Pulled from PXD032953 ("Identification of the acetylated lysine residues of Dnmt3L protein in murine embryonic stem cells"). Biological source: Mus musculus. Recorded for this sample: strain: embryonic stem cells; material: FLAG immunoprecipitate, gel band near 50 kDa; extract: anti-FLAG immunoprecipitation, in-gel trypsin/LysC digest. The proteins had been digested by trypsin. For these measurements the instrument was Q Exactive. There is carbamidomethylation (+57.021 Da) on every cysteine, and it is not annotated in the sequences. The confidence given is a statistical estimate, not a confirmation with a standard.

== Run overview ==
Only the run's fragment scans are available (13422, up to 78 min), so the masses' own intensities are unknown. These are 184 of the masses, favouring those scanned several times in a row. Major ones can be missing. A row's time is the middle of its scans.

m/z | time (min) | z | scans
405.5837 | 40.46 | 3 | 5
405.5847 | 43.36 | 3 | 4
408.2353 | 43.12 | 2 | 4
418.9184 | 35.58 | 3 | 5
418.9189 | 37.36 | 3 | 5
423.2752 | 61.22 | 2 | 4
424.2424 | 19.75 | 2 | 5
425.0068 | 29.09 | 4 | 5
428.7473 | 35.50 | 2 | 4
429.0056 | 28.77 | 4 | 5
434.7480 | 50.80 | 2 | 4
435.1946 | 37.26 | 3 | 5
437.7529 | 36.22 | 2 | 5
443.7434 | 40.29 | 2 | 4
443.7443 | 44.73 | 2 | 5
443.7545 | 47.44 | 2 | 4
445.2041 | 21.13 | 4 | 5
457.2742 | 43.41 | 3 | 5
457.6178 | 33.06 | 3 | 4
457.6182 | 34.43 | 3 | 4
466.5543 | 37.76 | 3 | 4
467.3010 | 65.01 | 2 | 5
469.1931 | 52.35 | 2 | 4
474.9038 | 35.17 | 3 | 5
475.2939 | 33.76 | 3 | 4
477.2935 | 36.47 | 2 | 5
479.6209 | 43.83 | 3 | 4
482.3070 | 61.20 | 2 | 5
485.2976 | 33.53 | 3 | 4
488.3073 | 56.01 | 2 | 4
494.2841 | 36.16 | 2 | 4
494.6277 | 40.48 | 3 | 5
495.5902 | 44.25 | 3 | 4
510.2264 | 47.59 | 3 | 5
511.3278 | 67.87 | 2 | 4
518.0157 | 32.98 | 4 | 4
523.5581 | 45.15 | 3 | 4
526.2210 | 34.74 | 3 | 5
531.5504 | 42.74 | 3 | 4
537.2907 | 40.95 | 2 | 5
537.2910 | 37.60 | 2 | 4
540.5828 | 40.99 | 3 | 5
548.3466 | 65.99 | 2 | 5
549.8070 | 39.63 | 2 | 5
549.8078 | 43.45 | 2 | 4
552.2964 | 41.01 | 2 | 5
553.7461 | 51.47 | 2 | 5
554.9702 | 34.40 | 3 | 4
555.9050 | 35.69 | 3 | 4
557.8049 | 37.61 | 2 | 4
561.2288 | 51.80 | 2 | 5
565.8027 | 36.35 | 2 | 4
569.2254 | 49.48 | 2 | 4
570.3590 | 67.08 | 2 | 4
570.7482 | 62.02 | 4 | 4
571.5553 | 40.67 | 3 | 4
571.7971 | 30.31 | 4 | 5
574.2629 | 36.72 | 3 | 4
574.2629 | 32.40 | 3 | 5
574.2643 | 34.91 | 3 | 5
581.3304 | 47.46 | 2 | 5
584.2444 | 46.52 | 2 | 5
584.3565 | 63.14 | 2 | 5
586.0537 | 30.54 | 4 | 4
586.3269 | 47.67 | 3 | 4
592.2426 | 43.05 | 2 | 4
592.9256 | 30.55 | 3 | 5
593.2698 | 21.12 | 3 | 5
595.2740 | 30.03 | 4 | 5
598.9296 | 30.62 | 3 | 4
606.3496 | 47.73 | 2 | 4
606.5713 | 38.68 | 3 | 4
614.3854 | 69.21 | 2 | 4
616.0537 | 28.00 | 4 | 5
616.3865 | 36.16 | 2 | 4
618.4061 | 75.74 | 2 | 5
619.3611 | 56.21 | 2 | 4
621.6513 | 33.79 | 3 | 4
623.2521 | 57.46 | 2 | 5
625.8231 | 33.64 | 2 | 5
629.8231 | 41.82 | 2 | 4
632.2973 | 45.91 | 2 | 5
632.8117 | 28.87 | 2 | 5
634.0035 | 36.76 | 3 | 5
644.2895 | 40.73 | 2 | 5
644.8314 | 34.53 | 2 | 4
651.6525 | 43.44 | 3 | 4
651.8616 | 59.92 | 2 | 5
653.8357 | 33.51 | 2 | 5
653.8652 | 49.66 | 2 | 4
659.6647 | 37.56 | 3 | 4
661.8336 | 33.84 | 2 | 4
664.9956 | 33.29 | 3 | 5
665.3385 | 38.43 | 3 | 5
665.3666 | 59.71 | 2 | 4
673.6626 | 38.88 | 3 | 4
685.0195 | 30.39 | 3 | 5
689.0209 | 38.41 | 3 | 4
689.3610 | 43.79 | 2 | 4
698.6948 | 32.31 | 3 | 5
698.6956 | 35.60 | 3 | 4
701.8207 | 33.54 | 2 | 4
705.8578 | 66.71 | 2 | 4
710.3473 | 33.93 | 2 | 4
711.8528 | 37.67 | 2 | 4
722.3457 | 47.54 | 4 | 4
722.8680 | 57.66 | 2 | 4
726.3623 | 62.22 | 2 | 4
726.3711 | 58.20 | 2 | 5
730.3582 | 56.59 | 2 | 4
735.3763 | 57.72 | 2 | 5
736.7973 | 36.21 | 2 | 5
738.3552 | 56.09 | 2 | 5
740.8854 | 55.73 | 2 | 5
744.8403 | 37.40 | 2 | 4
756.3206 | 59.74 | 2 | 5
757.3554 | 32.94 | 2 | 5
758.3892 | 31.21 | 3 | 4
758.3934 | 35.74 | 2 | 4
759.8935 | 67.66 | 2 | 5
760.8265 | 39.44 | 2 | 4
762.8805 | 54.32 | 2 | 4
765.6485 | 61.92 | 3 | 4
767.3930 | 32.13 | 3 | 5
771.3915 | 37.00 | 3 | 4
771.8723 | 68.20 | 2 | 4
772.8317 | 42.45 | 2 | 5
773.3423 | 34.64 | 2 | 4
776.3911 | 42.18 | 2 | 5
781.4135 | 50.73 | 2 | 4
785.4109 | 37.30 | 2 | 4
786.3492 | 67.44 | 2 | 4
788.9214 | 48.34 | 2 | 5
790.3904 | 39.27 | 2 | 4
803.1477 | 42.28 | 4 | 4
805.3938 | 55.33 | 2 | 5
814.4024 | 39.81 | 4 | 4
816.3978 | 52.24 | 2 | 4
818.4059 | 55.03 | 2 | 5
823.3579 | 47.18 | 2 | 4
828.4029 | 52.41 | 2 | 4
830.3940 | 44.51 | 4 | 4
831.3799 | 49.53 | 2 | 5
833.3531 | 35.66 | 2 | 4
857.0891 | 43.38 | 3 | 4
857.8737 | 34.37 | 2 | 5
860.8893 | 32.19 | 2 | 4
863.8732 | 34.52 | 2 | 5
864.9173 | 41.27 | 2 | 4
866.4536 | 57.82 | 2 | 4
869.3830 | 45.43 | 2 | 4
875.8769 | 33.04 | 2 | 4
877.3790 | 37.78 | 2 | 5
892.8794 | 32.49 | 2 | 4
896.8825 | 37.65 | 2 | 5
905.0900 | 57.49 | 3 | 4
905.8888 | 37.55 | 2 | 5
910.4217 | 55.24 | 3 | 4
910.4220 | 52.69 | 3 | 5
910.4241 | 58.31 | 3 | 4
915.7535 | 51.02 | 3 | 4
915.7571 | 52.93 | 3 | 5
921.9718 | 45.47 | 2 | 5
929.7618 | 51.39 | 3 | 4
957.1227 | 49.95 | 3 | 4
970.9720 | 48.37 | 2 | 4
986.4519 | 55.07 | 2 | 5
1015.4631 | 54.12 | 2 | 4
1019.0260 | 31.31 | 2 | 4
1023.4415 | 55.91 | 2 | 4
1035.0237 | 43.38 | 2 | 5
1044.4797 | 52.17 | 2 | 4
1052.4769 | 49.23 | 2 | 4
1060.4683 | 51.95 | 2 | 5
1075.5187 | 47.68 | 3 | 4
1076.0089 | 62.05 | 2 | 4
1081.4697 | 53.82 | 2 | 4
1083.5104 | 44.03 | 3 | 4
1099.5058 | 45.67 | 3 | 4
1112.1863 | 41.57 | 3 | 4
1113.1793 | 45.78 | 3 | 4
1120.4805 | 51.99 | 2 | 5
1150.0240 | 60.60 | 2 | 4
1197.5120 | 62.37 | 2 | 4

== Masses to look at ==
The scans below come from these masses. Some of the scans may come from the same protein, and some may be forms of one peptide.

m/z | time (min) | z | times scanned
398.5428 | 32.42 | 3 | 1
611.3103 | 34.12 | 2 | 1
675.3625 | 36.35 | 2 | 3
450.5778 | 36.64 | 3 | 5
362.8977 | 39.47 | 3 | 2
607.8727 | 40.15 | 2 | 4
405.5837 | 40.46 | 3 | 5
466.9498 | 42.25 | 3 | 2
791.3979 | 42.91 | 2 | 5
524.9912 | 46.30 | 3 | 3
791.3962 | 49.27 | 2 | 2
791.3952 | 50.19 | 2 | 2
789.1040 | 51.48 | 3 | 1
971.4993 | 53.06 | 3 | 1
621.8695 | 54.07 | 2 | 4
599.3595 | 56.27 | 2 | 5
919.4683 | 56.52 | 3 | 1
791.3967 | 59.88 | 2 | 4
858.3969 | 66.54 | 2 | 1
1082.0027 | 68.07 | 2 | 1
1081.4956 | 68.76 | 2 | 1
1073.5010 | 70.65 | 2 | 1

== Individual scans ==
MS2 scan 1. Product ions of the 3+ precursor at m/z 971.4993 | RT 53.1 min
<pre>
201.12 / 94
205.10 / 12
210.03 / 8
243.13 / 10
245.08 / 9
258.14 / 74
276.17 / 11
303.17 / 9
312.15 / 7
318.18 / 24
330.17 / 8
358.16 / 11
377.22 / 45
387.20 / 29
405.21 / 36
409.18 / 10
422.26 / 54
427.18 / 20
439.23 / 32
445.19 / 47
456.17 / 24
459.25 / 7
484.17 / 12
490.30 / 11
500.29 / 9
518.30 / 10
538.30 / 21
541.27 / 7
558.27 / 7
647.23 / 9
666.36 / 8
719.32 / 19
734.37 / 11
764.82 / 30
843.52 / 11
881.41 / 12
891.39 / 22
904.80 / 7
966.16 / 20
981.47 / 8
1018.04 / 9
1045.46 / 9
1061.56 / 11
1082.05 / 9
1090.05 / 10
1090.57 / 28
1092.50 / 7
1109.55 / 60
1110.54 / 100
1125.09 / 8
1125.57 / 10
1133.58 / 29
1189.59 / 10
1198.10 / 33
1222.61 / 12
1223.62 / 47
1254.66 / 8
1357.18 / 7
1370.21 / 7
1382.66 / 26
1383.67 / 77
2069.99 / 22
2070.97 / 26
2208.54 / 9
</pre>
Ranking:
#1 SLGFLESGSGSGGGTLK(+27.99)YVEDVTNVVRR 15%
#2 SLGFLESGSGSGGGT(+27.99)LKYVEDVTNVVRR 15%
#3 SLGFLESGSGS(+27.99)GGGTLKYVEDVTNVVRR 10%
The peaks do not settle the modification site.
From: DNA (cytosine-5)-methyltransferase 3-like (Dnmt3l, Q9CWR8), if the peptide is right
Matched peaks, taking the likeliest candidate: 201.12 [b2]; 258.14 [b3]; 312.15 [int. LES-H2O]; 318.18 [int. LGF]; 330.17 [int. LES]; 377.22 [a4]; 387.20 [b4-H2O]; 405.21 [b4]; 422.26 [y7(2+)]; 445.19 [int. EDVT]; 490.30 [a5]; 500.29 [b5-H2O]; 518.30 [b5]; 666.36 [y11-H2O(2+)]; 734.37 [b7]; 843.52 [y7]; 1018.04 [y19(2+)]; 1061.56 [y20(2+)]; 1090.05 [y21(2+)]; 1133.58 [y22(2+)]; 1189.59 [y23-NH3(2+)]; 1198.10 [y23(2+)]; 2069.99 [b21]

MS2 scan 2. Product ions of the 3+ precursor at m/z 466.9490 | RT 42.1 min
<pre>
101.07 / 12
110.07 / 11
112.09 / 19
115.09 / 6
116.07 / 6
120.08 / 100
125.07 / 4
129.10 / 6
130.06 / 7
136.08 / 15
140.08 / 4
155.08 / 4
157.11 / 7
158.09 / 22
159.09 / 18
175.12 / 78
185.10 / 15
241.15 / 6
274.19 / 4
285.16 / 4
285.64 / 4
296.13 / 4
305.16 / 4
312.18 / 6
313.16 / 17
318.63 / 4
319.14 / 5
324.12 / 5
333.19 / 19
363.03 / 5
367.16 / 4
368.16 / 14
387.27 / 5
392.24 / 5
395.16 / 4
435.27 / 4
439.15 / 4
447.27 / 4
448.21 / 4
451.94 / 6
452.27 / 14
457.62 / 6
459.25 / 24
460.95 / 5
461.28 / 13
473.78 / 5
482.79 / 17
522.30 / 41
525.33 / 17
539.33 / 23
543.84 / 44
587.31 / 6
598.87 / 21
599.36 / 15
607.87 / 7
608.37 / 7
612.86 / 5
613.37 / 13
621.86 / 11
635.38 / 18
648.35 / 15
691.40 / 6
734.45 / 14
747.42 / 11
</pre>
Ranking:
#1 (+27.99)-RQPVRVLSLFR 85%
From: DNA (cytosine-5)-methyltransferase 3-like (Dnmt3l, Q9CWR8)
Matched peaks: 101.07 [imm Q]; 112.09 [imm R-NH3]; 120.08 [imm F]; 157.11 [a1]; 158.09 [y1-NH3]; 175.12 [y1]; 185.10 [b1]; 285.16 [a2]; 305.16 [y2-NH3]; 313.16 [b2]; 333.19 [b5(2+)]; 435.27 [y3]; 460.95 [precursor-H2O(3+)]; 461.28 [int. LSLF]; 473.78 [b8-H2O(2+)]; 482.79 [b8(2+)]; 522.30 [y4]; 539.33 [b9(2+)]; 543.84 [y9(2+)]; 598.87 [y10-H2O(2+)]; 599.36 [y10-NH3(2+)]; 607.87 [y10(2+)]; 608.37 [y10(2+) 13C]; 612.86 [b10(2+)]; 635.38 [y5]; 648.35 [b5-NH3]; 734.45 [y6]; 747.42 [b6-NH3]

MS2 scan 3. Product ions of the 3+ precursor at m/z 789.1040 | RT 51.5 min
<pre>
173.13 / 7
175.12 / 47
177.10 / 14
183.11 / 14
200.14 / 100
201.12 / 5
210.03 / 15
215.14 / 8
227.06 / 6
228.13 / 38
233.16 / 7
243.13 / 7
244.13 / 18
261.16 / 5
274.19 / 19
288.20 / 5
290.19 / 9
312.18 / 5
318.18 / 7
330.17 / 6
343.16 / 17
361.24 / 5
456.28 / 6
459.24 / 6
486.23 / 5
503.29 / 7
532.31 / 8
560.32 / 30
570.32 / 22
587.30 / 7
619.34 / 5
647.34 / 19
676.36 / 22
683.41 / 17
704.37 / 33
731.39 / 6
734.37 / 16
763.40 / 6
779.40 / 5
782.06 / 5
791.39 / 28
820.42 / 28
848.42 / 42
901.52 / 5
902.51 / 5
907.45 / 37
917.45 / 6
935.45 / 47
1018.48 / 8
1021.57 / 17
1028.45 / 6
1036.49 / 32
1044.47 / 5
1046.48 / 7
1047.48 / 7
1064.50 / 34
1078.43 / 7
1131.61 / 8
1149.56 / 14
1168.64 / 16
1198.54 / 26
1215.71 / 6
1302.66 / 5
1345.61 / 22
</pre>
Ranking:
#1 NIDKVLKSLGFLESGSGSGGGTLK selected as M+1 99%
From: DNA (cytosine-5)-methyltransferase 3-like (Dnmt3l, Q9CWR8)
Matched peaks: 200.14 [a2]; 201.12 [y4-NH3(2+)]; 228.13 [b2]; 318.18 [int. LGF]; 330.17 [int. LES]; 343.16 [b3]; 361.24 [y3]; 456.28 [int. IDKV]; 532.31 [y6]; 570.32 [b5]; 619.34 [y7]; 676.36 [y8]; 683.41 [b6]; 763.40 [y9]; 820.42 [y10]; 907.45 [y11]; 1018.48 [y12-H2O]; 1036.49 [y12]; 1215.71 [b11]

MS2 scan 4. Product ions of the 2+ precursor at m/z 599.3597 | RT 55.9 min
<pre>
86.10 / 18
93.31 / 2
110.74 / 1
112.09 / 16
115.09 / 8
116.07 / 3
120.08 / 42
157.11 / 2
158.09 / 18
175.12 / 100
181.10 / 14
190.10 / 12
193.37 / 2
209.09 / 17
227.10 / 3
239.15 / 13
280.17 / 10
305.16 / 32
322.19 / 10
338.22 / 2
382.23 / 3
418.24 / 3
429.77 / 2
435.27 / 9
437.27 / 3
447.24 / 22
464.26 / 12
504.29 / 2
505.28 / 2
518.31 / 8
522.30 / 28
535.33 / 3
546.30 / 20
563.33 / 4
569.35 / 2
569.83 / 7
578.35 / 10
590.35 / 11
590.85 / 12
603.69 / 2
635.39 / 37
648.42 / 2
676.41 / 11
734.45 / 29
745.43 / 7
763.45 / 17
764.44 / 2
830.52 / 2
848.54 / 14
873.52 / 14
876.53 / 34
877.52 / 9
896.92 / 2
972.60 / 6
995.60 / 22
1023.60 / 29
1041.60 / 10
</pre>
Compared with scan 2, the neutral mass is about 201.12 Da lighter. Shared peaks include scan 2's y1, y3, y4, y5 and y6. Moved by the same mass, divided by the ion's charge: that scan's b8(2+) to 382.23 (b7(2+) here).
Ranking:
#1 (-17.03)-QPVRVLSLFR 99%
From: DNA (cytosine-5)-methyltransferase 3-like (Dnmt3l, Q9CWR8)
Matched peaks: 86.10 [imm L/I]; 112.09 [imm R-NH3]; 120.08 [imm F]; 157.11 [y1-H2O]; 158.09 [y1-NH3]; 175.12 [y1]; 181.10 [a2]; 209.09 [b2]; 280.17 [a3]; 305.16 [y2-NH3]; 322.19 [y2]; 382.23 [b7(2+)]; 418.24 [y3-NH3]; 435.27 [y3]; 437.27 [y7-NH3(2+)]; 447.24 [b4-NH3]; 464.26 [b4]; 504.29 [y4-H2O]; 505.28 [y4-NH3]; 522.30 [y4]; 535.33 [y9-NH3(2+)]; 546.30 [b5-NH3]; 563.33 [b5]; 590.35 [precursor-H2O(2+)]; 590.85 [precursor-NH3(2+)]; 635.39 [y5]; 648.42 [a6]; 676.41 [b6]; 734.45 [y6]; 745.43 [b7-H2O]; 763.45 [b7]; 848.54 [a8]; 873.52 [y7-NH3]; 876.53 [b8]; 972.60 [y8-NH3]; 995.60 [a9]; 1023.60 [b9]

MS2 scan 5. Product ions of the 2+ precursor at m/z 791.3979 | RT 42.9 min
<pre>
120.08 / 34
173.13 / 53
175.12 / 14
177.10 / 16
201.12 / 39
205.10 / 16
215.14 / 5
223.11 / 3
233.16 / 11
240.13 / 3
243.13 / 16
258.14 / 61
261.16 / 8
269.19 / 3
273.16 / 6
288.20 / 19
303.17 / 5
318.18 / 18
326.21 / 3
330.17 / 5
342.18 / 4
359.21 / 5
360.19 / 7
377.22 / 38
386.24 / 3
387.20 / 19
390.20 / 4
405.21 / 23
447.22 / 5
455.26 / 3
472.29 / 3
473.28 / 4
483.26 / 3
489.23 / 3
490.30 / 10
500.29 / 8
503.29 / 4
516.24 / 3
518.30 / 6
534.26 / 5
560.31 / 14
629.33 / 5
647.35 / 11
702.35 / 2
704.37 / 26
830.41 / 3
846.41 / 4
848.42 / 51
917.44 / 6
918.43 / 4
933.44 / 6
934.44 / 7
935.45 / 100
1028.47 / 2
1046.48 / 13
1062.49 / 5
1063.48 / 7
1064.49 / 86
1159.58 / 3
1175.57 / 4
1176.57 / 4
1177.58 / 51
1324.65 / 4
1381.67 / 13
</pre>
Ranking:
#1 SLGFLESGSGSGGGT(+27.99)LK 85%
From: DNA (cytosine-5)-methyltransferase 3-like (Dnmt3l, Q9CWR8)
Matched peaks: 120.08 [imm F]; 173.13 [a2]; 177.10 [int. GF-CO]; 201.12 [b2]; 205.10 [int. GF]; 215.14 [int. LE-CO]; 233.16 [int. FL-CO]; 240.13 [b3-H2O]; 243.13 [int. LE]; 258.14 [b3]; 261.16 [int. FL]; 318.18 [int. LGF]; 387.20 [b4-H2O]; 390.20 [int. FLE]; 405.21 [b4]; 490.30 [a5]; 500.29 [b5-H2O]; 503.29 [y5]; 518.30 [b5]; 560.31 [y6]; 629.33 [b6-H2O]; 647.35 [b6]; 704.37 [y8]; 830.41 [y10-H2O]; 848.42 [y10]; 917.44 [b10-H2O]; 918.43 [y11-NH3]; 935.45 [b10]; 1046.48 [y12-H2O]; 1064.49 [y12]; 1159.58 [y13-H2O]; 1177.58 [y13]; 1324.65 [y14]; 1381.67 [y15]

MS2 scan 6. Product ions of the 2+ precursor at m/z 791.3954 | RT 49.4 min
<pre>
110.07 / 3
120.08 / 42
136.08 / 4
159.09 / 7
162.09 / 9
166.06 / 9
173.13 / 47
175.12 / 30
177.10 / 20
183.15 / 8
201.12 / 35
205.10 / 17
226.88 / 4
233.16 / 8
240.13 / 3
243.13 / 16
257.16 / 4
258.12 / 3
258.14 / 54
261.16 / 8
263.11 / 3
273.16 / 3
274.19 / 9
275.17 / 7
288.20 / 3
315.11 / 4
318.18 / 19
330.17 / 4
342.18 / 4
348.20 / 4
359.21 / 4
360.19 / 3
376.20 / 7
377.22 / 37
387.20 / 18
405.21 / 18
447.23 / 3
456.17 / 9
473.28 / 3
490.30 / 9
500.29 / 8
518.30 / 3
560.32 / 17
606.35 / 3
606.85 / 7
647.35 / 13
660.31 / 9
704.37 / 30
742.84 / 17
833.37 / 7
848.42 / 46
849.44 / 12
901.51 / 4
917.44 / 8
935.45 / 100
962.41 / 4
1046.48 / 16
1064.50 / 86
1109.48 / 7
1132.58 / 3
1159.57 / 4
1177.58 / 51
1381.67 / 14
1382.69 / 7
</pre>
The same precursor as scan 5, but 7 min later. The peaks in common include scan 5's b6, b10, y6, y8, y10, y12, y13 and y15.
Ranking:
#1 SLGFLESGSGSGGGT(+27.99)LK 80%
From: DNA (cytosine-5)-methyltransferase 3-like (Dnmt3l, Q9CWR8), if the peptide is right
Matched peaks: 120.08 [imm F]; 173.13 [a2]; 177.10 [int. GF-CO]; 201.12 [b2]; 205.10 [int. GF]; 233.16 [int. FL-CO]; 240.13 [b3-H2O]; 243.13 [int. LE]; 258.14 [b3]; 261.16 [int. FL]; 318.18 [int. LGF]; 330.17 [int. LES]; 377.22 [a4]; 387.20 [b4-H2O]; 405.21 [b4]; 447.23 [int. GFLE]; 490.30 [a5]; 500.29 [b5-H2O]; 518.30 [b5]; 560.32 [y6]; 647.35 [b6]; 704.37 [y8]; 848.42 [y10]; 917.44 [b10-H2O]; 935.45 [b10]; 1046.48 [y12-H2O]; 1064.50 [y12]; 1159.57 [y13-H2O]; 1177.58 [y13]; 1381.67 [y15]

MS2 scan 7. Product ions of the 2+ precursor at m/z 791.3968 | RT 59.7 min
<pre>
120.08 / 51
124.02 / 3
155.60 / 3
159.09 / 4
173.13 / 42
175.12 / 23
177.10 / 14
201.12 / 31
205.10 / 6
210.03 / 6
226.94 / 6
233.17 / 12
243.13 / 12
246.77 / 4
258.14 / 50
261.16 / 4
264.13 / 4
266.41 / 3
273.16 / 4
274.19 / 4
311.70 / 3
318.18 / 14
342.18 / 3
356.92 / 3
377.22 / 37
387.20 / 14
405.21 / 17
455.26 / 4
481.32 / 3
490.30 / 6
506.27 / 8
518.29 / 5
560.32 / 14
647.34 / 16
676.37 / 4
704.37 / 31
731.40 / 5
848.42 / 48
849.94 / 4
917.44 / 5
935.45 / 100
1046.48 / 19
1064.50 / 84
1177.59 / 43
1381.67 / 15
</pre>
Same precursor as scan 5, but 17 min later. A modification may sit on another residue here, which would move the fragments between the two sites. The peaks in common include that scan's b3, b4, b5, b6, y10, y12, y13 and y15.
Ranking:
#1 SLGFLESGS(+27.99)GSGGGTLK 50%
#2 SLGFLESGSGSGGGT(+27.99)LK 20%
#3 SLGFLESGSGS(+27.99)GGGTLK 15%
The peaks do not settle the modification site.
From: DNA (cytosine-5)-methyltransferase 3-like (Dnmt3l, Q9CWR8)
Matched peaks, taking the likeliest candidate: 120.08 [imm F]; 173.13 [a2]; 177.10 [int. GF-CO]; 201.12 [b2]; 205.10 [int. GF]; 233.17 [int. FL-CO]; 258.14 [b3]; 261.16 [int. FL]; 318.18 [int. LGF]; 377.22 [a4]; 387.20 [b4-H2O]; 405.21 [b4]; 490.30 [a5]; 518.29 [b5]; 647.34 [b6]; 676.37 [y8]; 848.42 [y10]; 917.44 [y11-H2O]; 935.45 [y11]; 1046.48 [y12-H2O]; 1064.50 [y12]; 1177.59 [y13]; 1381.67 [y15]

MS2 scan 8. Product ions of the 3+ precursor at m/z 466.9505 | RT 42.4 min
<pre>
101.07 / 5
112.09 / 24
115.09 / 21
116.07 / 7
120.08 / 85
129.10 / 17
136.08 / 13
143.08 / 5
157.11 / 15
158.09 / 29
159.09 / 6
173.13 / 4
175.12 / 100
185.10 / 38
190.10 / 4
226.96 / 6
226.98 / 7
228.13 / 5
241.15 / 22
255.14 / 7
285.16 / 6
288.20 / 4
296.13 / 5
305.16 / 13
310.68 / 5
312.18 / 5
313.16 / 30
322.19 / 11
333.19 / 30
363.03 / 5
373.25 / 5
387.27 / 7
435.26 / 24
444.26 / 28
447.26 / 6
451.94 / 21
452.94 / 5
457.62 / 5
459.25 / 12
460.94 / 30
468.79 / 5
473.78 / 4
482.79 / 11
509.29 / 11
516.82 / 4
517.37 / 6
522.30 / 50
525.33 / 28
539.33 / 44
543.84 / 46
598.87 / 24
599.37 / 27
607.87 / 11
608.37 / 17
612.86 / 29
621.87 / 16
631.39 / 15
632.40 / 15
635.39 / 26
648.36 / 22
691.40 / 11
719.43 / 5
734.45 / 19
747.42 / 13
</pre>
The same precursor as scan 2 and at about the same time. The peaks in common include scan 2's b9(2+), b10(2+), y1, y4, y5, y6, y9(2+) and y10(2+).
Ranking:
#1 (+27.99)-RQPVRVLSLFR 85%
From: DNA (cytosine-5)-methyltransferase 3-like (Dnmt3l, Q9CWR8)
Matched peaks: 101.07 [imm Q]; 112.09 [imm R-NH3]; 120.08 [imm F]; 157.11 [a1]; 158.09 [y1-NH3]; 175.12 [y1]; 185.10 [b1]; 255.14 [b4(2+)]; 285.16 [a2]; 296.13 [b2-NH3]; 305.16 [y2-NH3]; 313.16 [b2]; 322.19 [y2]; 333.19 [b5(2+)]; 460.94 [precursor-H2O(3+)]; 473.78 [b8-H2O(2+)]; 482.79 [b8(2+)]; 509.29 [b4]; 522.30 [y4]; 539.33 [b9(2+)]; 543.84 [y9(2+)]; 598.87 [y10-H2O(2+)]; 599.37 [y10-H2O(2+) 13C]; 607.87 [y10(2+)]; 612.86 [b10(2+)]; 635.39 [y5]; 648.36 [b5-NH3]; 734.45 [y6]; 747.42 [b6-NH3]

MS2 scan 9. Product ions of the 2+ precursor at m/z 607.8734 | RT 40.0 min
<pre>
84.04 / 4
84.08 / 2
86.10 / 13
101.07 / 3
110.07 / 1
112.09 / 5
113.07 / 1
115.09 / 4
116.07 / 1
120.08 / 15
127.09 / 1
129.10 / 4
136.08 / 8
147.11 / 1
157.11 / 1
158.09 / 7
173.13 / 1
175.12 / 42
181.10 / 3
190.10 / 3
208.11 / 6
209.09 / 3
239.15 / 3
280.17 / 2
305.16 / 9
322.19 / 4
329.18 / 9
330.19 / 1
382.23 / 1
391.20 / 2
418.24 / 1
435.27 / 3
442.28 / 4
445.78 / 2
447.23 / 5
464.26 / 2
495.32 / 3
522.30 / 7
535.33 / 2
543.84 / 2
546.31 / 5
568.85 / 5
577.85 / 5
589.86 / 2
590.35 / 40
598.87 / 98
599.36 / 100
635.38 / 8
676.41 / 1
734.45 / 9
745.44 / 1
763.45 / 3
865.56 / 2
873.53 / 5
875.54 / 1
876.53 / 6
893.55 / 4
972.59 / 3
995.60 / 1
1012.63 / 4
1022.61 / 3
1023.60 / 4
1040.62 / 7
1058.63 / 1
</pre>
Relative to scan 4, the neutral mass is about 17.03 Da heavier. The peaks in common include scan 4's y1, y2, y3, y4, y5 and y6. Moved by the same mass: that scan's b8 to 893.55, b9 to 1040.62.
Ranking:
#1 QPVRVLSLFR 99%
From: DNA (cytosine-5)-methyltransferase 3-like (Dnmt3l, Q9CWR8)
Matched peaks: 84.04 [imm Q-NH3]; 86.10 [imm L/I]; 101.07 [a1]; 112.09 [imm R-NH3]; 120.08 [imm F]; 157.11 [y1-H2O]; 158.09 [y1-NH3]; 175.12 [y1]; 208.11 [b2-H2O]; 209.09 [b2-NH3]; 305.16 [y2-NH3]; 322.19 [y2]; 382.23 [b7-NH3(2+)]; 418.24 [y3-NH3]; 435.27 [y3]; 445.78 [y7(2+)]; 464.26 [b4-NH3]; 495.32 [y8(2+)]; 522.30 [y4]; 535.33 [y9-NH3(2+)]; 543.84 [y9(2+)]; 598.87 [precursor-H2O(2+)]; 599.36 [precursor-NH3(2+)]; 635.38 [y5]; 676.41 [b6-NH3]; 734.45 [y6]; 763.45 [b7-NH3]; 865.56 [a8]; 873.53 [y7-NH3]; 875.54 [b8-H2O]; 876.53 [b8-NH3]; 893.55 [b8]; 972.59 [y8-NH3]; 1012.63 [a9]; 1022.61 [b9-H2O]; 1023.60 [b9-NH3]; 1040.62 [b9]

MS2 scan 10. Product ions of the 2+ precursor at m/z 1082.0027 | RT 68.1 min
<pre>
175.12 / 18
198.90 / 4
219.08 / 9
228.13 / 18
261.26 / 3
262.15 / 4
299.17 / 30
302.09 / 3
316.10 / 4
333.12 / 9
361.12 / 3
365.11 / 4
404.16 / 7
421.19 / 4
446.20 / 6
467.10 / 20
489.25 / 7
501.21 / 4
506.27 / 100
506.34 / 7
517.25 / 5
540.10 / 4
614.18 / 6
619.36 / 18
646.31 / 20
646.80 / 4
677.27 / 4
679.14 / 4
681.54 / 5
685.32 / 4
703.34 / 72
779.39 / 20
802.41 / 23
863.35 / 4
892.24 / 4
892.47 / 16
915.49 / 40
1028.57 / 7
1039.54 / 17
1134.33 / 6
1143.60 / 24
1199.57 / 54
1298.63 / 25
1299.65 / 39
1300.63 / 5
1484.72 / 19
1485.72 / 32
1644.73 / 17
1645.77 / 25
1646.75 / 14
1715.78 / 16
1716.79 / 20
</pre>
Ranking:
#1 INAM(+15.99)ACWVCFLCLPFSR selected as M+2 99%
From: DNA (cytosine-5)-methyltransferase 3-like (Dnmt3l, Q9CWR8)
Matched peaks: 175.12 [y1]; 219.08 [int. AM(+15.99)]; 228.13 [b2]; 262.15 [y2]; 299.17 [b3]; 333.12 [int. NAM(+15.99)]; 404.16 [int. NAM(+15.99)A]; 421.19 [int. CFL]; 446.20 [b4]; 489.25 [y4-NH3]; 506.27 [y4]; 517.25 [b5]; 619.36 [y5]; 677.27 [b6]; 779.39 [y6]; 863.35 [b7]; 892.47 [y7]; 1039.54 [y8]; 1199.57 [y9]; 1298.63 [y10]; 1299.65 [y10 13C]; 1484.72 [y11]; 1485.72 [y11 13C]; 1715.78 [y13]; 1716.79 [y13 13C]

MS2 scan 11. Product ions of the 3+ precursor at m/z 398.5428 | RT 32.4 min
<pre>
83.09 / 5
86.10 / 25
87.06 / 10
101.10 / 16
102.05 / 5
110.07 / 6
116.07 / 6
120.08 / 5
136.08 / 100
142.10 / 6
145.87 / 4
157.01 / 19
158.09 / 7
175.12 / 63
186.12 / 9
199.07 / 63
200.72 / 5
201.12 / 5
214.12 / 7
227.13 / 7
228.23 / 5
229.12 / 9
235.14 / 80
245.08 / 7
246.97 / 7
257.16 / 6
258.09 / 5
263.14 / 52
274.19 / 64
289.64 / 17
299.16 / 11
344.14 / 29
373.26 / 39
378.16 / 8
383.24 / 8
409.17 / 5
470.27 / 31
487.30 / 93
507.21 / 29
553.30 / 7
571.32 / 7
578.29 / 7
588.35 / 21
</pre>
Ranking:
#1 YVEDVTNVVR 99%
From: DNA (cytosine-5)-methyltransferase 3-like (Dnmt3l, Q9CWR8)
Matched peaks: 87.06 [imm N]; 102.05 [imm E]; 136.08 [imm Y]; 158.09 [y1-NH3]; 175.12 [y1]; 186.12 [int. NV-CO]; 201.12 [int. VT]; 214.12 [int. NV]; 229.12 [int. VE]; 235.14 [a2]; 245.08 [int. ED]; 257.16 [y2-NH3]; 263.14 [b2]; 274.19 [y2]; 344.14 [int. VED]; 373.26 [y3]; 470.27 [y4-NH3]; 487.30 [y4]; 507.21 [b4]; 571.32 [y5-NH3]; 588.35 [y5]

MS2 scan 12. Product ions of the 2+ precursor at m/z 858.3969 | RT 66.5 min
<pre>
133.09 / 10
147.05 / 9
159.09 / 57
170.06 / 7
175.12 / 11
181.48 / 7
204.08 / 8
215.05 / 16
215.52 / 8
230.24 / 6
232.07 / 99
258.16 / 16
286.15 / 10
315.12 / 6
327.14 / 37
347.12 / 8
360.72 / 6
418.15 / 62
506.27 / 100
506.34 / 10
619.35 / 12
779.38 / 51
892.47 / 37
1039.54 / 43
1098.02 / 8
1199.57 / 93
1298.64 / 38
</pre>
Ranking:
#1 ACWVCFLCLPFSR 99%
From: DNA (cytosine-5)-methyltransferase 3-like (Dnmt3l, Q9CWR8)
Matched peaks: 159.09 [imm W]; 175.12 [y1]; 204.08 [a2]; 232.07 [b2]; 258.16 [int. WV-CO]; 286.15 [int. WV]; 347.12 [int. CW]; 418.15 [b3]; 506.27 [y4]; 619.35 [y5]; 779.38 [y6]; 892.47 [y7]; 1039.54 [y8]; 1199.57 [y9]; 1298.64 [y10]

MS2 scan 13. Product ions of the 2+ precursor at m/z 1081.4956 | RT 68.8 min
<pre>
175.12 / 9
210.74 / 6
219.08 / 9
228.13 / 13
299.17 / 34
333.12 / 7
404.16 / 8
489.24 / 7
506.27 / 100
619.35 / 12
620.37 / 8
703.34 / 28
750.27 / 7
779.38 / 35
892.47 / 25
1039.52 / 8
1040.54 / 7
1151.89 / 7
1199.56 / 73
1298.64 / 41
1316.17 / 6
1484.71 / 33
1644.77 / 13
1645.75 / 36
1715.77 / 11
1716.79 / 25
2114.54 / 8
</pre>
Ranking:
#1 INAM(+15.99)ACWVCFLCLPFSR selected as M+1 99%
From: DNA (cytosine-5)-methyltransferase 3-like (Dnmt3l, Q9CWR8)
Matched peaks: 175.12 [y1]; 219.08 [int. AM(+15.99)]; 228.13 [b2]; 299.17 [b3]; 333.12 [int. NAM(+15.99)]; 489.24 [y4-NH3]; 506.27 [y4]; 619.35 [y5]; 779.38 [y6]; 892.47 [y7]; 1199.56 [y9]; 1298.64 [y10]; 1484.71 [y11]; 1715.77 [y13]

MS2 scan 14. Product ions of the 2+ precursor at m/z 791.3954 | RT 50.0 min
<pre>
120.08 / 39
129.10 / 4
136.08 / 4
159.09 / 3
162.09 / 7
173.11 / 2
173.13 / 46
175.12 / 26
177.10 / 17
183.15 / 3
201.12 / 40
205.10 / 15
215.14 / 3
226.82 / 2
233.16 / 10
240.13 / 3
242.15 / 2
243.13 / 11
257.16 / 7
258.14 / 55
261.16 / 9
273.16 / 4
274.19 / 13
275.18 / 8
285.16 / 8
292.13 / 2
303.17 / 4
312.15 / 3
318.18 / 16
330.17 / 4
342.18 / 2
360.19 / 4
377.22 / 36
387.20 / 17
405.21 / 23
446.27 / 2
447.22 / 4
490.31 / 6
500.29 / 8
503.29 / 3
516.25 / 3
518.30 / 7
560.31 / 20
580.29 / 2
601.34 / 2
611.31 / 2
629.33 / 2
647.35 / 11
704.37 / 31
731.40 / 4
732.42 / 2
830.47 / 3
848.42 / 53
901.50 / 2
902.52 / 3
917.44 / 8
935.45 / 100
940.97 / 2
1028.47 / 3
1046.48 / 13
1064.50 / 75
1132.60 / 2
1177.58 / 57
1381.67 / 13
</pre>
The same precursor as scan 5, but 7 min later. Shared peaks include scan 5's b10, y5, y6, y8, y10, y12, y13 and y15.
Ranking:
#1 SLGFLESGSGSGGGT(+27.99)LK 85%
From: DNA (cytosine-5)-methyltransferase 3-like (Dnmt3l, Q9CWR8)
Matched peaks: 120.08 [imm F]; 129.10 [y1-H2O]; 173.13 [a2]; 177.10 [int. GF-CO]; 201.12 [b2]; 205.10 [int. GF]; 240.13 [b3-H2O]; 258.14 [b3]; 318.18 [int. LGF]; 330.17 [int. LES]; 387.20 [b4-H2O]; 405.21 [b4]; 490.31 [a5]; 500.29 [b5-H2O]; 503.29 [y5]; 518.30 [b5]; 560.31 [y6]; 580.29 [y13-H2O(2+)]; 629.33 [b6-H2O]; 647.35 [b6]; 704.37 [y8]; 848.42 [y10]; 917.44 [b10-H2O]; 935.45 [b10]; 1046.48 [y12-H2O]; 1064.50 [y12]; 1177.58 [y13]; 1381.67 [y15]

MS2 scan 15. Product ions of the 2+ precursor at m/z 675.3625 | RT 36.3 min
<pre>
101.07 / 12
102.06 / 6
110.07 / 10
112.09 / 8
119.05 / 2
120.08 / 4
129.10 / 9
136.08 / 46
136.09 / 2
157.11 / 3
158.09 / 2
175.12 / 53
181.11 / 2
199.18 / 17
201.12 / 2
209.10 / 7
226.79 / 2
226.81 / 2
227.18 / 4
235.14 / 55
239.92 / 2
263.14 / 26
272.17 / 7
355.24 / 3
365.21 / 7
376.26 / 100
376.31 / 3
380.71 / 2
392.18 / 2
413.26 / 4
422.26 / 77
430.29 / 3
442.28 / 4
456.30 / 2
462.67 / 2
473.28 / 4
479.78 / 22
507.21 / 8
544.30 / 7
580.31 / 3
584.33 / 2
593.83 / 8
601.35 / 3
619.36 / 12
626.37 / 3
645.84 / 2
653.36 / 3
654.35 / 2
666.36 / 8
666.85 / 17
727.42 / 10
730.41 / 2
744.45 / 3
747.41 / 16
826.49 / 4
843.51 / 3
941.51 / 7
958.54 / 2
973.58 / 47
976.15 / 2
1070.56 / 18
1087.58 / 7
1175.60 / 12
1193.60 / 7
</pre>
Against scan 11, this peptide measures about 156.10 Da heavier. Shared peaks include scan 11's b2, b4 and y1. Shifted by that mass: that scan's y2 to 430.29 (y3 here), y5 to 744.45 (y6 here).
Ranking:
#1 YVEDVTNVVRR 99%
From: DNA (cytosine-5)-methyltransferase 3-like (Dnmt3l, Q9CWR8)
Matched peaks: 102.06 [imm E]; 112.09 [imm R-NH3]; 136.08 [imm Y]; 157.11 [y1-H2O]; 158.09 [y1-NH3]; 175.12 [y1]; 201.12 [int. VT]; 235.14 [a2]; 263.14 [b2]; 392.18 [b3]; 413.26 [y3-NH3]; 422.26 [y7(2+)]; 430.29 [y3]; 479.78 [y8(2+)]; 507.21 [b4]; 544.30 [y9(2+)]; 593.83 [y10(2+)]; 626.37 [y5-NH3]; 666.36 [precursor-H2O(2+)]; 666.85 [precursor-NH3(2+)]; 727.42 [y6-NH3]; 744.45 [y6]; 826.49 [y7-NH3]; 843.51 [y7]; 941.51 [y8-NH3]; 958.54 [y8]; 1070.56 [y9-NH3]; 1087.58 [y9]; 1175.60 [b10]

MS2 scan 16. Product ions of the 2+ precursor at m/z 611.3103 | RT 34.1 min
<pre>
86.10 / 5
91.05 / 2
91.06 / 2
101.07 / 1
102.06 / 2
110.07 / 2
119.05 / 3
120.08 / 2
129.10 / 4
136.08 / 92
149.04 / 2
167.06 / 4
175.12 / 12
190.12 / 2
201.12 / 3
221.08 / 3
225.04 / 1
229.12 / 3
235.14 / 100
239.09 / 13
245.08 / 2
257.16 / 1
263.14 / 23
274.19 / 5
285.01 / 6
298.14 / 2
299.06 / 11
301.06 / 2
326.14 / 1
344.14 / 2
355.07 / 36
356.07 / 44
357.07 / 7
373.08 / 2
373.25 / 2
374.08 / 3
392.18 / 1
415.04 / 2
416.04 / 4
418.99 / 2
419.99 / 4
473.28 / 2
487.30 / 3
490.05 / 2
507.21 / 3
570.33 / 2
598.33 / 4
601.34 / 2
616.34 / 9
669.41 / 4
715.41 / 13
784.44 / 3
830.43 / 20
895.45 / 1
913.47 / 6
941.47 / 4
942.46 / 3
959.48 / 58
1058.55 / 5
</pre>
Compared with scan 11, this peptide measures about 28.00 Da heavier. Recurring here: scan 11's b2, b4, y1, y2, y3 and y4. Moved by the same mass: that scan's y5 to 616.34.
Ranking:
#1 YVEDVT(+27.99)NVVR 90%
From: DNA (cytosine-5)-methyltransferase 3-like (Dnmt3l, Q9CWR8)
Matched peaks: 102.06 [imm E]; 136.08 [imm Y]; 175.12 [y1]; 201.12 [int. VE-CO]; 229.12 [int. VE]; 235.14 [a2]; 245.08 [int. ED]; 257.16 [y2-NH3]; 263.14 [b2]; 274.19 [y2]; 326.14 [int. VED-H2O]; 344.14 [int. VED]; 373.25 [y3]; 392.18 [b3]; 487.30 [y4]; 507.21 [b4]; 598.33 [y5-H2O]; 616.34 [y5]; 715.41 [y6]; 830.43 [y7]; 941.47 [y8-H2O]; 959.48 [y8]; 1058.55 [y9]

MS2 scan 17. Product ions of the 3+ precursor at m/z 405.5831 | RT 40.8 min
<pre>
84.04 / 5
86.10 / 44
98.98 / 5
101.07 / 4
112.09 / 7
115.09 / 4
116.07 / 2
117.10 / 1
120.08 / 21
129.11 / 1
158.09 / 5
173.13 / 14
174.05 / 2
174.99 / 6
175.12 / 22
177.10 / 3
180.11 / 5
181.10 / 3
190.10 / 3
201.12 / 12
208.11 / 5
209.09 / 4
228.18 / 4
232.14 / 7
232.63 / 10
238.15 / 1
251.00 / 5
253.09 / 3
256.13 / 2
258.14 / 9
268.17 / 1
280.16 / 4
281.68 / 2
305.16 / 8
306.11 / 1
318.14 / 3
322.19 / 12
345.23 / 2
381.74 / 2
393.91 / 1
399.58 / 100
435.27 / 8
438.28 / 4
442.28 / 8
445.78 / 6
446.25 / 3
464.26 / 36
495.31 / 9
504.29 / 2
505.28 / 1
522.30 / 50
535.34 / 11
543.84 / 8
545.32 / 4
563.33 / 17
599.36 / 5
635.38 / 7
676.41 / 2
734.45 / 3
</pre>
Same neutral mass as scan 9, in a different charge state. The peaks in common include scan 9's y2, y3, y4, y5, y6, y7(2+), y8(2+) and y9(2+).
Ranking:
#1 QPVRVLSLFR 99%
From: DNA (cytosine-5)-methyltransferase 3-like (Dnmt3l, Q9CWR8)
Matched peaks: 84.04 [imm Q-NH3]; 86.10 [imm L/I]; 101.07 [a1]; 112.09 [imm R-NH3]; 120.08 [imm F]; 129.11 [imm R]; 158.09 [y1-NH3]; 173.13 [int. LS-CO]; 175.12 [y1]; 201.12 [int. LS]; 208.11 [b2-H2O]; 209.09 [b2-NH3]; 232.14 [b4-H2O(2+)]; 232.63 [b4-NH3(2+)]; 281.68 [b5-H2O(2+)]; 305.16 [y2-NH3]; 322.19 [y2]; 381.74 [b7-H2O(2+)]; 399.58 [precursor-H2O(3+)]; 435.27 [y3]; 438.28 [b8-H2O(2+)]; 445.78 [y7(2+)]; 464.26 [b4-NH3]; 495.31 [y8(2+)]; 504.29 [y4-H2O]; 505.28 [y4-NH3]; 522.30 [y4]; 543.84 [y9(2+)]; 563.33 [b5-NH3]; 635.38 [y5]; 676.41 [b6-NH3]; 734.45 [y6]

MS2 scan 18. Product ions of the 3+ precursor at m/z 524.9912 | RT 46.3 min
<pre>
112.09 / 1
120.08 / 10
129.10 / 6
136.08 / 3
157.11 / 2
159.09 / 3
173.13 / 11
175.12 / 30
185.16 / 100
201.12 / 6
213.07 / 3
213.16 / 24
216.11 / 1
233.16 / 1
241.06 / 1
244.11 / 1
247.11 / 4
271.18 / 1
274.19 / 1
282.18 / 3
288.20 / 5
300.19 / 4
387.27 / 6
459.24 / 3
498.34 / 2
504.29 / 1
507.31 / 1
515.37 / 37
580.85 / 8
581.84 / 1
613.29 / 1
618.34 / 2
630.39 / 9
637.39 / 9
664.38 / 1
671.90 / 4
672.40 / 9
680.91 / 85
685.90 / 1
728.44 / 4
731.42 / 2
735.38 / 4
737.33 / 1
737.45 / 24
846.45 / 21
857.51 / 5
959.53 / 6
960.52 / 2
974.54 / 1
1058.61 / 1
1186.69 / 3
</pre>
Ranking:
#1 VLSLFRNIDK(+27.99)VLK 55%
#2 VLSLFRNIDKVLK(+27.99) 15%
The peaks do not settle the modification site.
From: DNA (cytosine-5)-methyltransferase 3-like (Dnmt3l, Q9CWR8), if the peptide is right
Matched peaks, taking the likeliest candidate: 112.09 [imm R-NH3]; 120.08 [imm F]; 129.10 [y1-H2O]; 173.13 [int. LS-CO]; 185.16 [a2]; 201.12 [int. LS]; 213.16 [b2]; 282.18 [b3-H2O]; 300.19 [b3]; 507.31 [y8(2+)]; 580.85 [y9(2+)]; 630.39 [y5]; 637.39 [y10(2+)]; 671.90 [y11-H2O(2+)]; 672.40 [y11-NH3(2+)]; 680.91 [y11(2+)]; 728.44 [y12-H2O(2+)]; 737.45 [y12(2+)]; 857.51 [y7]; 1058.61 [b9]

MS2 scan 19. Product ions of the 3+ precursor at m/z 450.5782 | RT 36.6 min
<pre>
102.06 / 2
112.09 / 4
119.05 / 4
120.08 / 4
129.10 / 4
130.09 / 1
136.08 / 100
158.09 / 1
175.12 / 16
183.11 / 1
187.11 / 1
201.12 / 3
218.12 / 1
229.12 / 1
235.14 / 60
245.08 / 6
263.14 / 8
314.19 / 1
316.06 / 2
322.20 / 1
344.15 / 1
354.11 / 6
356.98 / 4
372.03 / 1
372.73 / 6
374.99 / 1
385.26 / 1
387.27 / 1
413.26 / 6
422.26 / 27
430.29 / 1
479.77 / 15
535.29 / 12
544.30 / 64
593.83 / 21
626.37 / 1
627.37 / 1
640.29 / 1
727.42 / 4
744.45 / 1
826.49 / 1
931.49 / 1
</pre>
Same neutral mass as scan 15, in a different charge state and at about the same time. The peaks in common include scan 15's b2, y1, y3, y6, y7(2+), y8(2+), y9(2+) and y10(2+).
Ranking:
#1 YVEDVTNVVRR 99%
From: DNA (cytosine-5)-methyltransferase 3-like (Dnmt3l, Q9CWR8)
Matched peaks: 102.06 [imm E]; 112.09 [imm R-NH3]; 136.08 [imm Y]; 158.09 [y1-NH3]; 175.12 [y1]; 183.11 [int. VT-H2O]; 201.12 [int. VT]; 229.12 [int. VE]; 235.14 [a2]; 245.08 [int. ED]; 263.14 [b2]; 314.19 [y2-NH3]; 322.20 [y5(2+)]; 344.15 [int. VED]; 372.73 [y6(2+)]; 413.26 [y3-NH3]; 422.26 [y7(2+)]; 430.29 [y3]; 479.77 [y8(2+)]; 535.29 [y9-H2O(2+)]; 544.30 [y9(2+)]; 593.83 [y10(2+)]; 626.37 [y5-NH3]; 727.42 [y6-NH3]; 744.45 [y6]; 826.49 [y7-NH3]

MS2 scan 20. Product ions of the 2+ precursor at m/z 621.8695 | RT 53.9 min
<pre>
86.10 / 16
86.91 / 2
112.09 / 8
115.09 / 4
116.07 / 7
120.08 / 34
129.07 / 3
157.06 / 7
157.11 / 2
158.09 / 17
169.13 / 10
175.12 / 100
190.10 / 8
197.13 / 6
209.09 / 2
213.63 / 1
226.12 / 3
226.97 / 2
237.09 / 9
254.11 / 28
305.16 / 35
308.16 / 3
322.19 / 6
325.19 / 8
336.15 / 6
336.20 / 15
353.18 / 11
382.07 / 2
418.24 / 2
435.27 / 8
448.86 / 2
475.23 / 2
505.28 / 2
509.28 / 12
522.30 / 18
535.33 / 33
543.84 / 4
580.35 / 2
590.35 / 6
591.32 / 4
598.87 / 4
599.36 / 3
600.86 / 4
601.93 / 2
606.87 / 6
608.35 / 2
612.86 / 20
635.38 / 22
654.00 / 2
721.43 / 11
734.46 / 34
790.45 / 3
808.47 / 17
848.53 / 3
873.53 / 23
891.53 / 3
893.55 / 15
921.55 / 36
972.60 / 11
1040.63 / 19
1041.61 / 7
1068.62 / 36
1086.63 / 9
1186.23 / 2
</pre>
Against scan 9, this peptide measures about 27.99 Da heavier. The peaks in common include scan 9's y1, y2, y3, y4, y5, y6 and y9(2+). Moved by the same mass: scan 9's b8 to 921.55, b9 to 1068.62.
Ranking:
#1 (+27.99)-QPVRVLSLFR 85%
From: DNA (cytosine-5)-methyltransferase 3-like (Dnmt3l, Q9CWR8)
Matched peaks: 86.10 [imm L/I]; 112.09 [imm R-NH3]; 120.08 [imm F]; 129.07 [a1]; 157.06 [b1]; 157.11 [y1-H2O]; 158.09 [y1-NH3]; 169.13 [int. PV-CO]; 175.12 [y1]; 197.13 [int. PV]; 226.12 [a2]; 237.09 [b2-NH3]; 254.11 [b2]; 305.16 [y2-NH3]; 322.19 [y2]; 325.19 [a3]; 336.15 [b3-NH3]; 353.18 [b3]; 418.24 [y3-NH3]; 435.27 [y3]; 509.28 [b4]; 522.30 [y4]; 535.33 [y9-NH3(2+)]; 543.84 [y9(2+)]; 580.35 [a5]; 591.32 [b5-NH3]; 608.35 [b5]; 612.86 [precursor-H2O(2+)]; 635.38 [y5]; 721.43 [b6]; 734.46 [y6]; 790.45 [b7-H2O]; 808.47 [b7]; 873.53 [y7-NH3]; 893.55 [a8]; 921.55 [b8]; 972.60 [y8-NH3]; 1040.63 [a9]; 1068.62 [b9]

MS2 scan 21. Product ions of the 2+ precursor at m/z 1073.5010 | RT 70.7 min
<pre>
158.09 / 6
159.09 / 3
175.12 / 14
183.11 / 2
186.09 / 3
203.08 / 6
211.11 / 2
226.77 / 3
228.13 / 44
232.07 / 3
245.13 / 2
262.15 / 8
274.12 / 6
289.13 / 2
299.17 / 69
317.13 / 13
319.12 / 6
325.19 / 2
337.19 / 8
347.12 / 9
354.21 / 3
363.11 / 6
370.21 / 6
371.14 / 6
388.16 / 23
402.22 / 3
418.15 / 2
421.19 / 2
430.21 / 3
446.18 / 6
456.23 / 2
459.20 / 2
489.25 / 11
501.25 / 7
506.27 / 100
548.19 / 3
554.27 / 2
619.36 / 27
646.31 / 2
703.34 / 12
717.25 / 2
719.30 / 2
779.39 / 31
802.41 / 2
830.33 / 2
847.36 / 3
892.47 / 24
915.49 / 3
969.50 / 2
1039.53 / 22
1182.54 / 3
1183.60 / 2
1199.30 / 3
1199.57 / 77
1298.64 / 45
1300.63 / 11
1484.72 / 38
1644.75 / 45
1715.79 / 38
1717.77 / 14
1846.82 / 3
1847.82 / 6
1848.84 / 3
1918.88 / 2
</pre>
Ranking:
#1 INAMACWVCFLCLPFSR selected as M+1 99%
From: DNA (cytosine-5)-methyltransferase 3-like (Dnmt3l, Q9CWR8)
Matched peaks: 158.09 [y1-NH3]; 159.09 [imm W]; 175.12 [y1]; 186.09 [int. NA]; 203.08 [int. AM]; 211.11 [b2-NH3]; 228.13 [b2]; 232.07 [int. AC]; 245.13 [int. PF]; 262.15 [y2]; 274.12 [int. LC]; 299.17 [b3]; 317.13 [int. NAM]; 319.12 [int. CW-CO]; 347.12 [int. CW]; 363.11 [int. MAC]; 388.16 [int. NAMA]; 402.22 [a4]; 418.15 [int. ACW]; 430.21 [b4]; 446.18 [int. CWV]; 489.25 [y4-NH3]; 501.25 [b5]; 506.27 [y4]; 619.36 [y5]; 779.39 [y6]; 830.33 [b7-NH3]; 847.36 [b7]; 892.47 [y7]; 1039.53 [y8]; 1182.54 [y9-NH3]; 1199.57 [y9]; 1298.64 [y10]; 1484.72 [y11]; 1644.75 [y12]; 1715.79 [y13]; 1846.82 [y14]; 1847.82 [y14 13C]

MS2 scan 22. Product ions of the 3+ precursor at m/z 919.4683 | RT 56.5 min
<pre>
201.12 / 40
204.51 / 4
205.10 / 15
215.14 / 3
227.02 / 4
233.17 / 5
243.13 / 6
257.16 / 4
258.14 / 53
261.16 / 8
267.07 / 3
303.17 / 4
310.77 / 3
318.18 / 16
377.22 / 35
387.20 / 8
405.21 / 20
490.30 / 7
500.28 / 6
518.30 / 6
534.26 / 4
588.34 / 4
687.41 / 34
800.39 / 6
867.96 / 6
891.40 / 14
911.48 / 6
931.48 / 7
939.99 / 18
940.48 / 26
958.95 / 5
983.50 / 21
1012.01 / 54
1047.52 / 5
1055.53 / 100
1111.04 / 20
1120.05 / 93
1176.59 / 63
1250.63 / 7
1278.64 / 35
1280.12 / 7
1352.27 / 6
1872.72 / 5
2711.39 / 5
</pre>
Against scan 5, this peptide measures about 1174.60 Da heavier. Shared peaks include that scan's b2, b3, b4 and b5.
Ranking:
#1 SLGFLESGSGSGGGT(+27.99)LKYVEDVTNVVR 75%
From: DNA (cytosine-5)-methyltransferase 3-like (Dnmt3l, Q9CWR8), if the peptide is right
Matched peaks: 201.12 [b2]; 205.10 [int. GF]; 215.14 [int. LE-CO]; 233.17 [int. FL-CO]; 243.13 [int. LE]; 257.16 [y2-NH3]; 258.14 [b3]; 261.16 [int. FL]; 318.18 [int. LGF]; 377.22 [a4]; 387.20 [b4-H2O]; 405.21 [b4]; 500.28 [b5-H2O]; 518.30 [b5]; 588.34 [y5]; 687.41 [y6]; 867.96 [y16(2+)]; 911.48 [y17(2+)]; 931.48 [y8]; 939.99 [y18(2+)]; 940.48 [y18(2+) 13C]; 983.50 [y19(2+)]; 1012.01 [y20(2+)]; 1055.53 [y21(2+)]; 1111.04 [y22-H2O(2+)]; 1120.05 [y22(2+)]; 1176.59 [y23(2+)]; 1278.64 [y25(2+)]

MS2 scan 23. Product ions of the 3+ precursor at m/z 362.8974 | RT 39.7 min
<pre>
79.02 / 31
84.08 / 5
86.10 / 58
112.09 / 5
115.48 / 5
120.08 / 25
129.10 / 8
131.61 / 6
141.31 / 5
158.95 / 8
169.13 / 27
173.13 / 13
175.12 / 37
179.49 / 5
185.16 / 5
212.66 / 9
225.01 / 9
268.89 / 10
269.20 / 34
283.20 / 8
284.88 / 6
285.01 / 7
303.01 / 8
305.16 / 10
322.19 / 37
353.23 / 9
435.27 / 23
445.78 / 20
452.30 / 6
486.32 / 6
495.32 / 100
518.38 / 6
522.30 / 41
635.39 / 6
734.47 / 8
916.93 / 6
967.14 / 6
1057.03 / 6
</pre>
Relative to scan 17, the neutral mass is about 128.06 Da lighter. Recurring here: scan 17's y1, y2, y3, y4, y5, y7(2+) and y8(2+).
Ranking:
#1 PVRVLSLFR 99%
From: DNA (cytosine-5)-methyltransferase 3-like (Dnmt3l, Q9CWR8)
Matched peaks: 86.10 [imm L/I]; 112.09 [imm R-NH3]; 120.08 [imm F]; 169.13 [a2]; 175.12 [y1]; 283.20 [b5(2+)]; 305.16 [y2-NH3]; 322.19 [y2]; 353.23 [b3]; 435.27 [y3]; 445.78 [y7(2+)]; 452.30 [b4]; 486.32 [y8-H2O(2+)]; 495.32 [y8(2+)]; 522.30 [y4]; 635.39 [y5]

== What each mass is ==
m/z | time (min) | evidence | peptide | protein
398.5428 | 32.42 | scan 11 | YVEDVTNVVR | Dnmt3l
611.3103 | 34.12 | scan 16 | YVEDVT(+27.99)NVVR | Dnmt3l
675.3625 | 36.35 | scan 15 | YVEDVTNVVRR | Dnmt3l
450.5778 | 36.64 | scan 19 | YVEDVTNVVRR | Dnmt3l
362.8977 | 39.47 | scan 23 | PVRVLSLFR | Dnmt3l
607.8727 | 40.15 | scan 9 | QPVRVLSLFR | Dnmt3l
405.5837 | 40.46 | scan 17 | QPVRVLSLFR | Dnmt3l
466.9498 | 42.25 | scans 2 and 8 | (+27.99)-RQPVRVLSLFR | Dnmt3l
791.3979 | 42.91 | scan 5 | SLGFLESGSGSGGGT(+27.99)LK | Dnmt3l
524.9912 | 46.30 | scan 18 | VLSLFRNIDK(+27.99)VLK (uncertain) | Dnmt3l, if the peptide is right
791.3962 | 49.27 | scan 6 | SLGFLESGSGSGGGT(+27.99)LK (uncertain) | Dnmt3l, if the peptide is right
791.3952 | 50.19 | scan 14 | SLGFLESGSGSGGGT(+27.99)LK | Dnmt3l
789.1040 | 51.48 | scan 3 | NIDKVLKSLGFLESGSGSGGGTLK selected as M+1 | Dnmt3l
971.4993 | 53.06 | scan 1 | SLGFLESGSGSGGGTLK(+27.99)YVEDVTNVVRR (only a guess) | Dnmt3l, if the peptide is right
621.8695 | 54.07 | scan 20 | (+27.99)-QPVRVLSLFR | Dnmt3l
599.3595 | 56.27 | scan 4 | (-17.03)-QPVRVLSLFR | Dnmt3l
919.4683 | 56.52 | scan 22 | SLGFLESGSGSGGGT(+27.99)LKYVEDVTNVVR (uncertain) | Dnmt3l, if the peptide is right
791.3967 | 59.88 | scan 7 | SLGFLESGS(+27.99)GSGGGTLK (site uncertain) | Dnmt3l
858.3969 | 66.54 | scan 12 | ACWVCFLCLPFSR | Dnmt3l
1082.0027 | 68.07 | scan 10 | INAM(+15.99)ACWVCFLCLPFSR selected as M+2 | Dnmt3l
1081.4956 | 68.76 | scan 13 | INAM(+15.99)ACWVCFLCLPFSR selected as M+1 | Dnmt3l
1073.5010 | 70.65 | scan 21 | INAMACWVCFLCLPFSR selected as M+1 | Dnmt3l

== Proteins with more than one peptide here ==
- Scans 2, 3, 4, 5, 7, 8, 9, 10, 11, 12, 13, 14, 15, 16, 17, 19, 20, 21 and 23: 9 peptides of DNA (cytosine-5)-methyltransferase 3-like (Dnmt3l, Q9CWR8). These scans cover residues 168-184 and 221-266 of its 421 residues. Scans 1, 6, 18 and 22 may belong here too.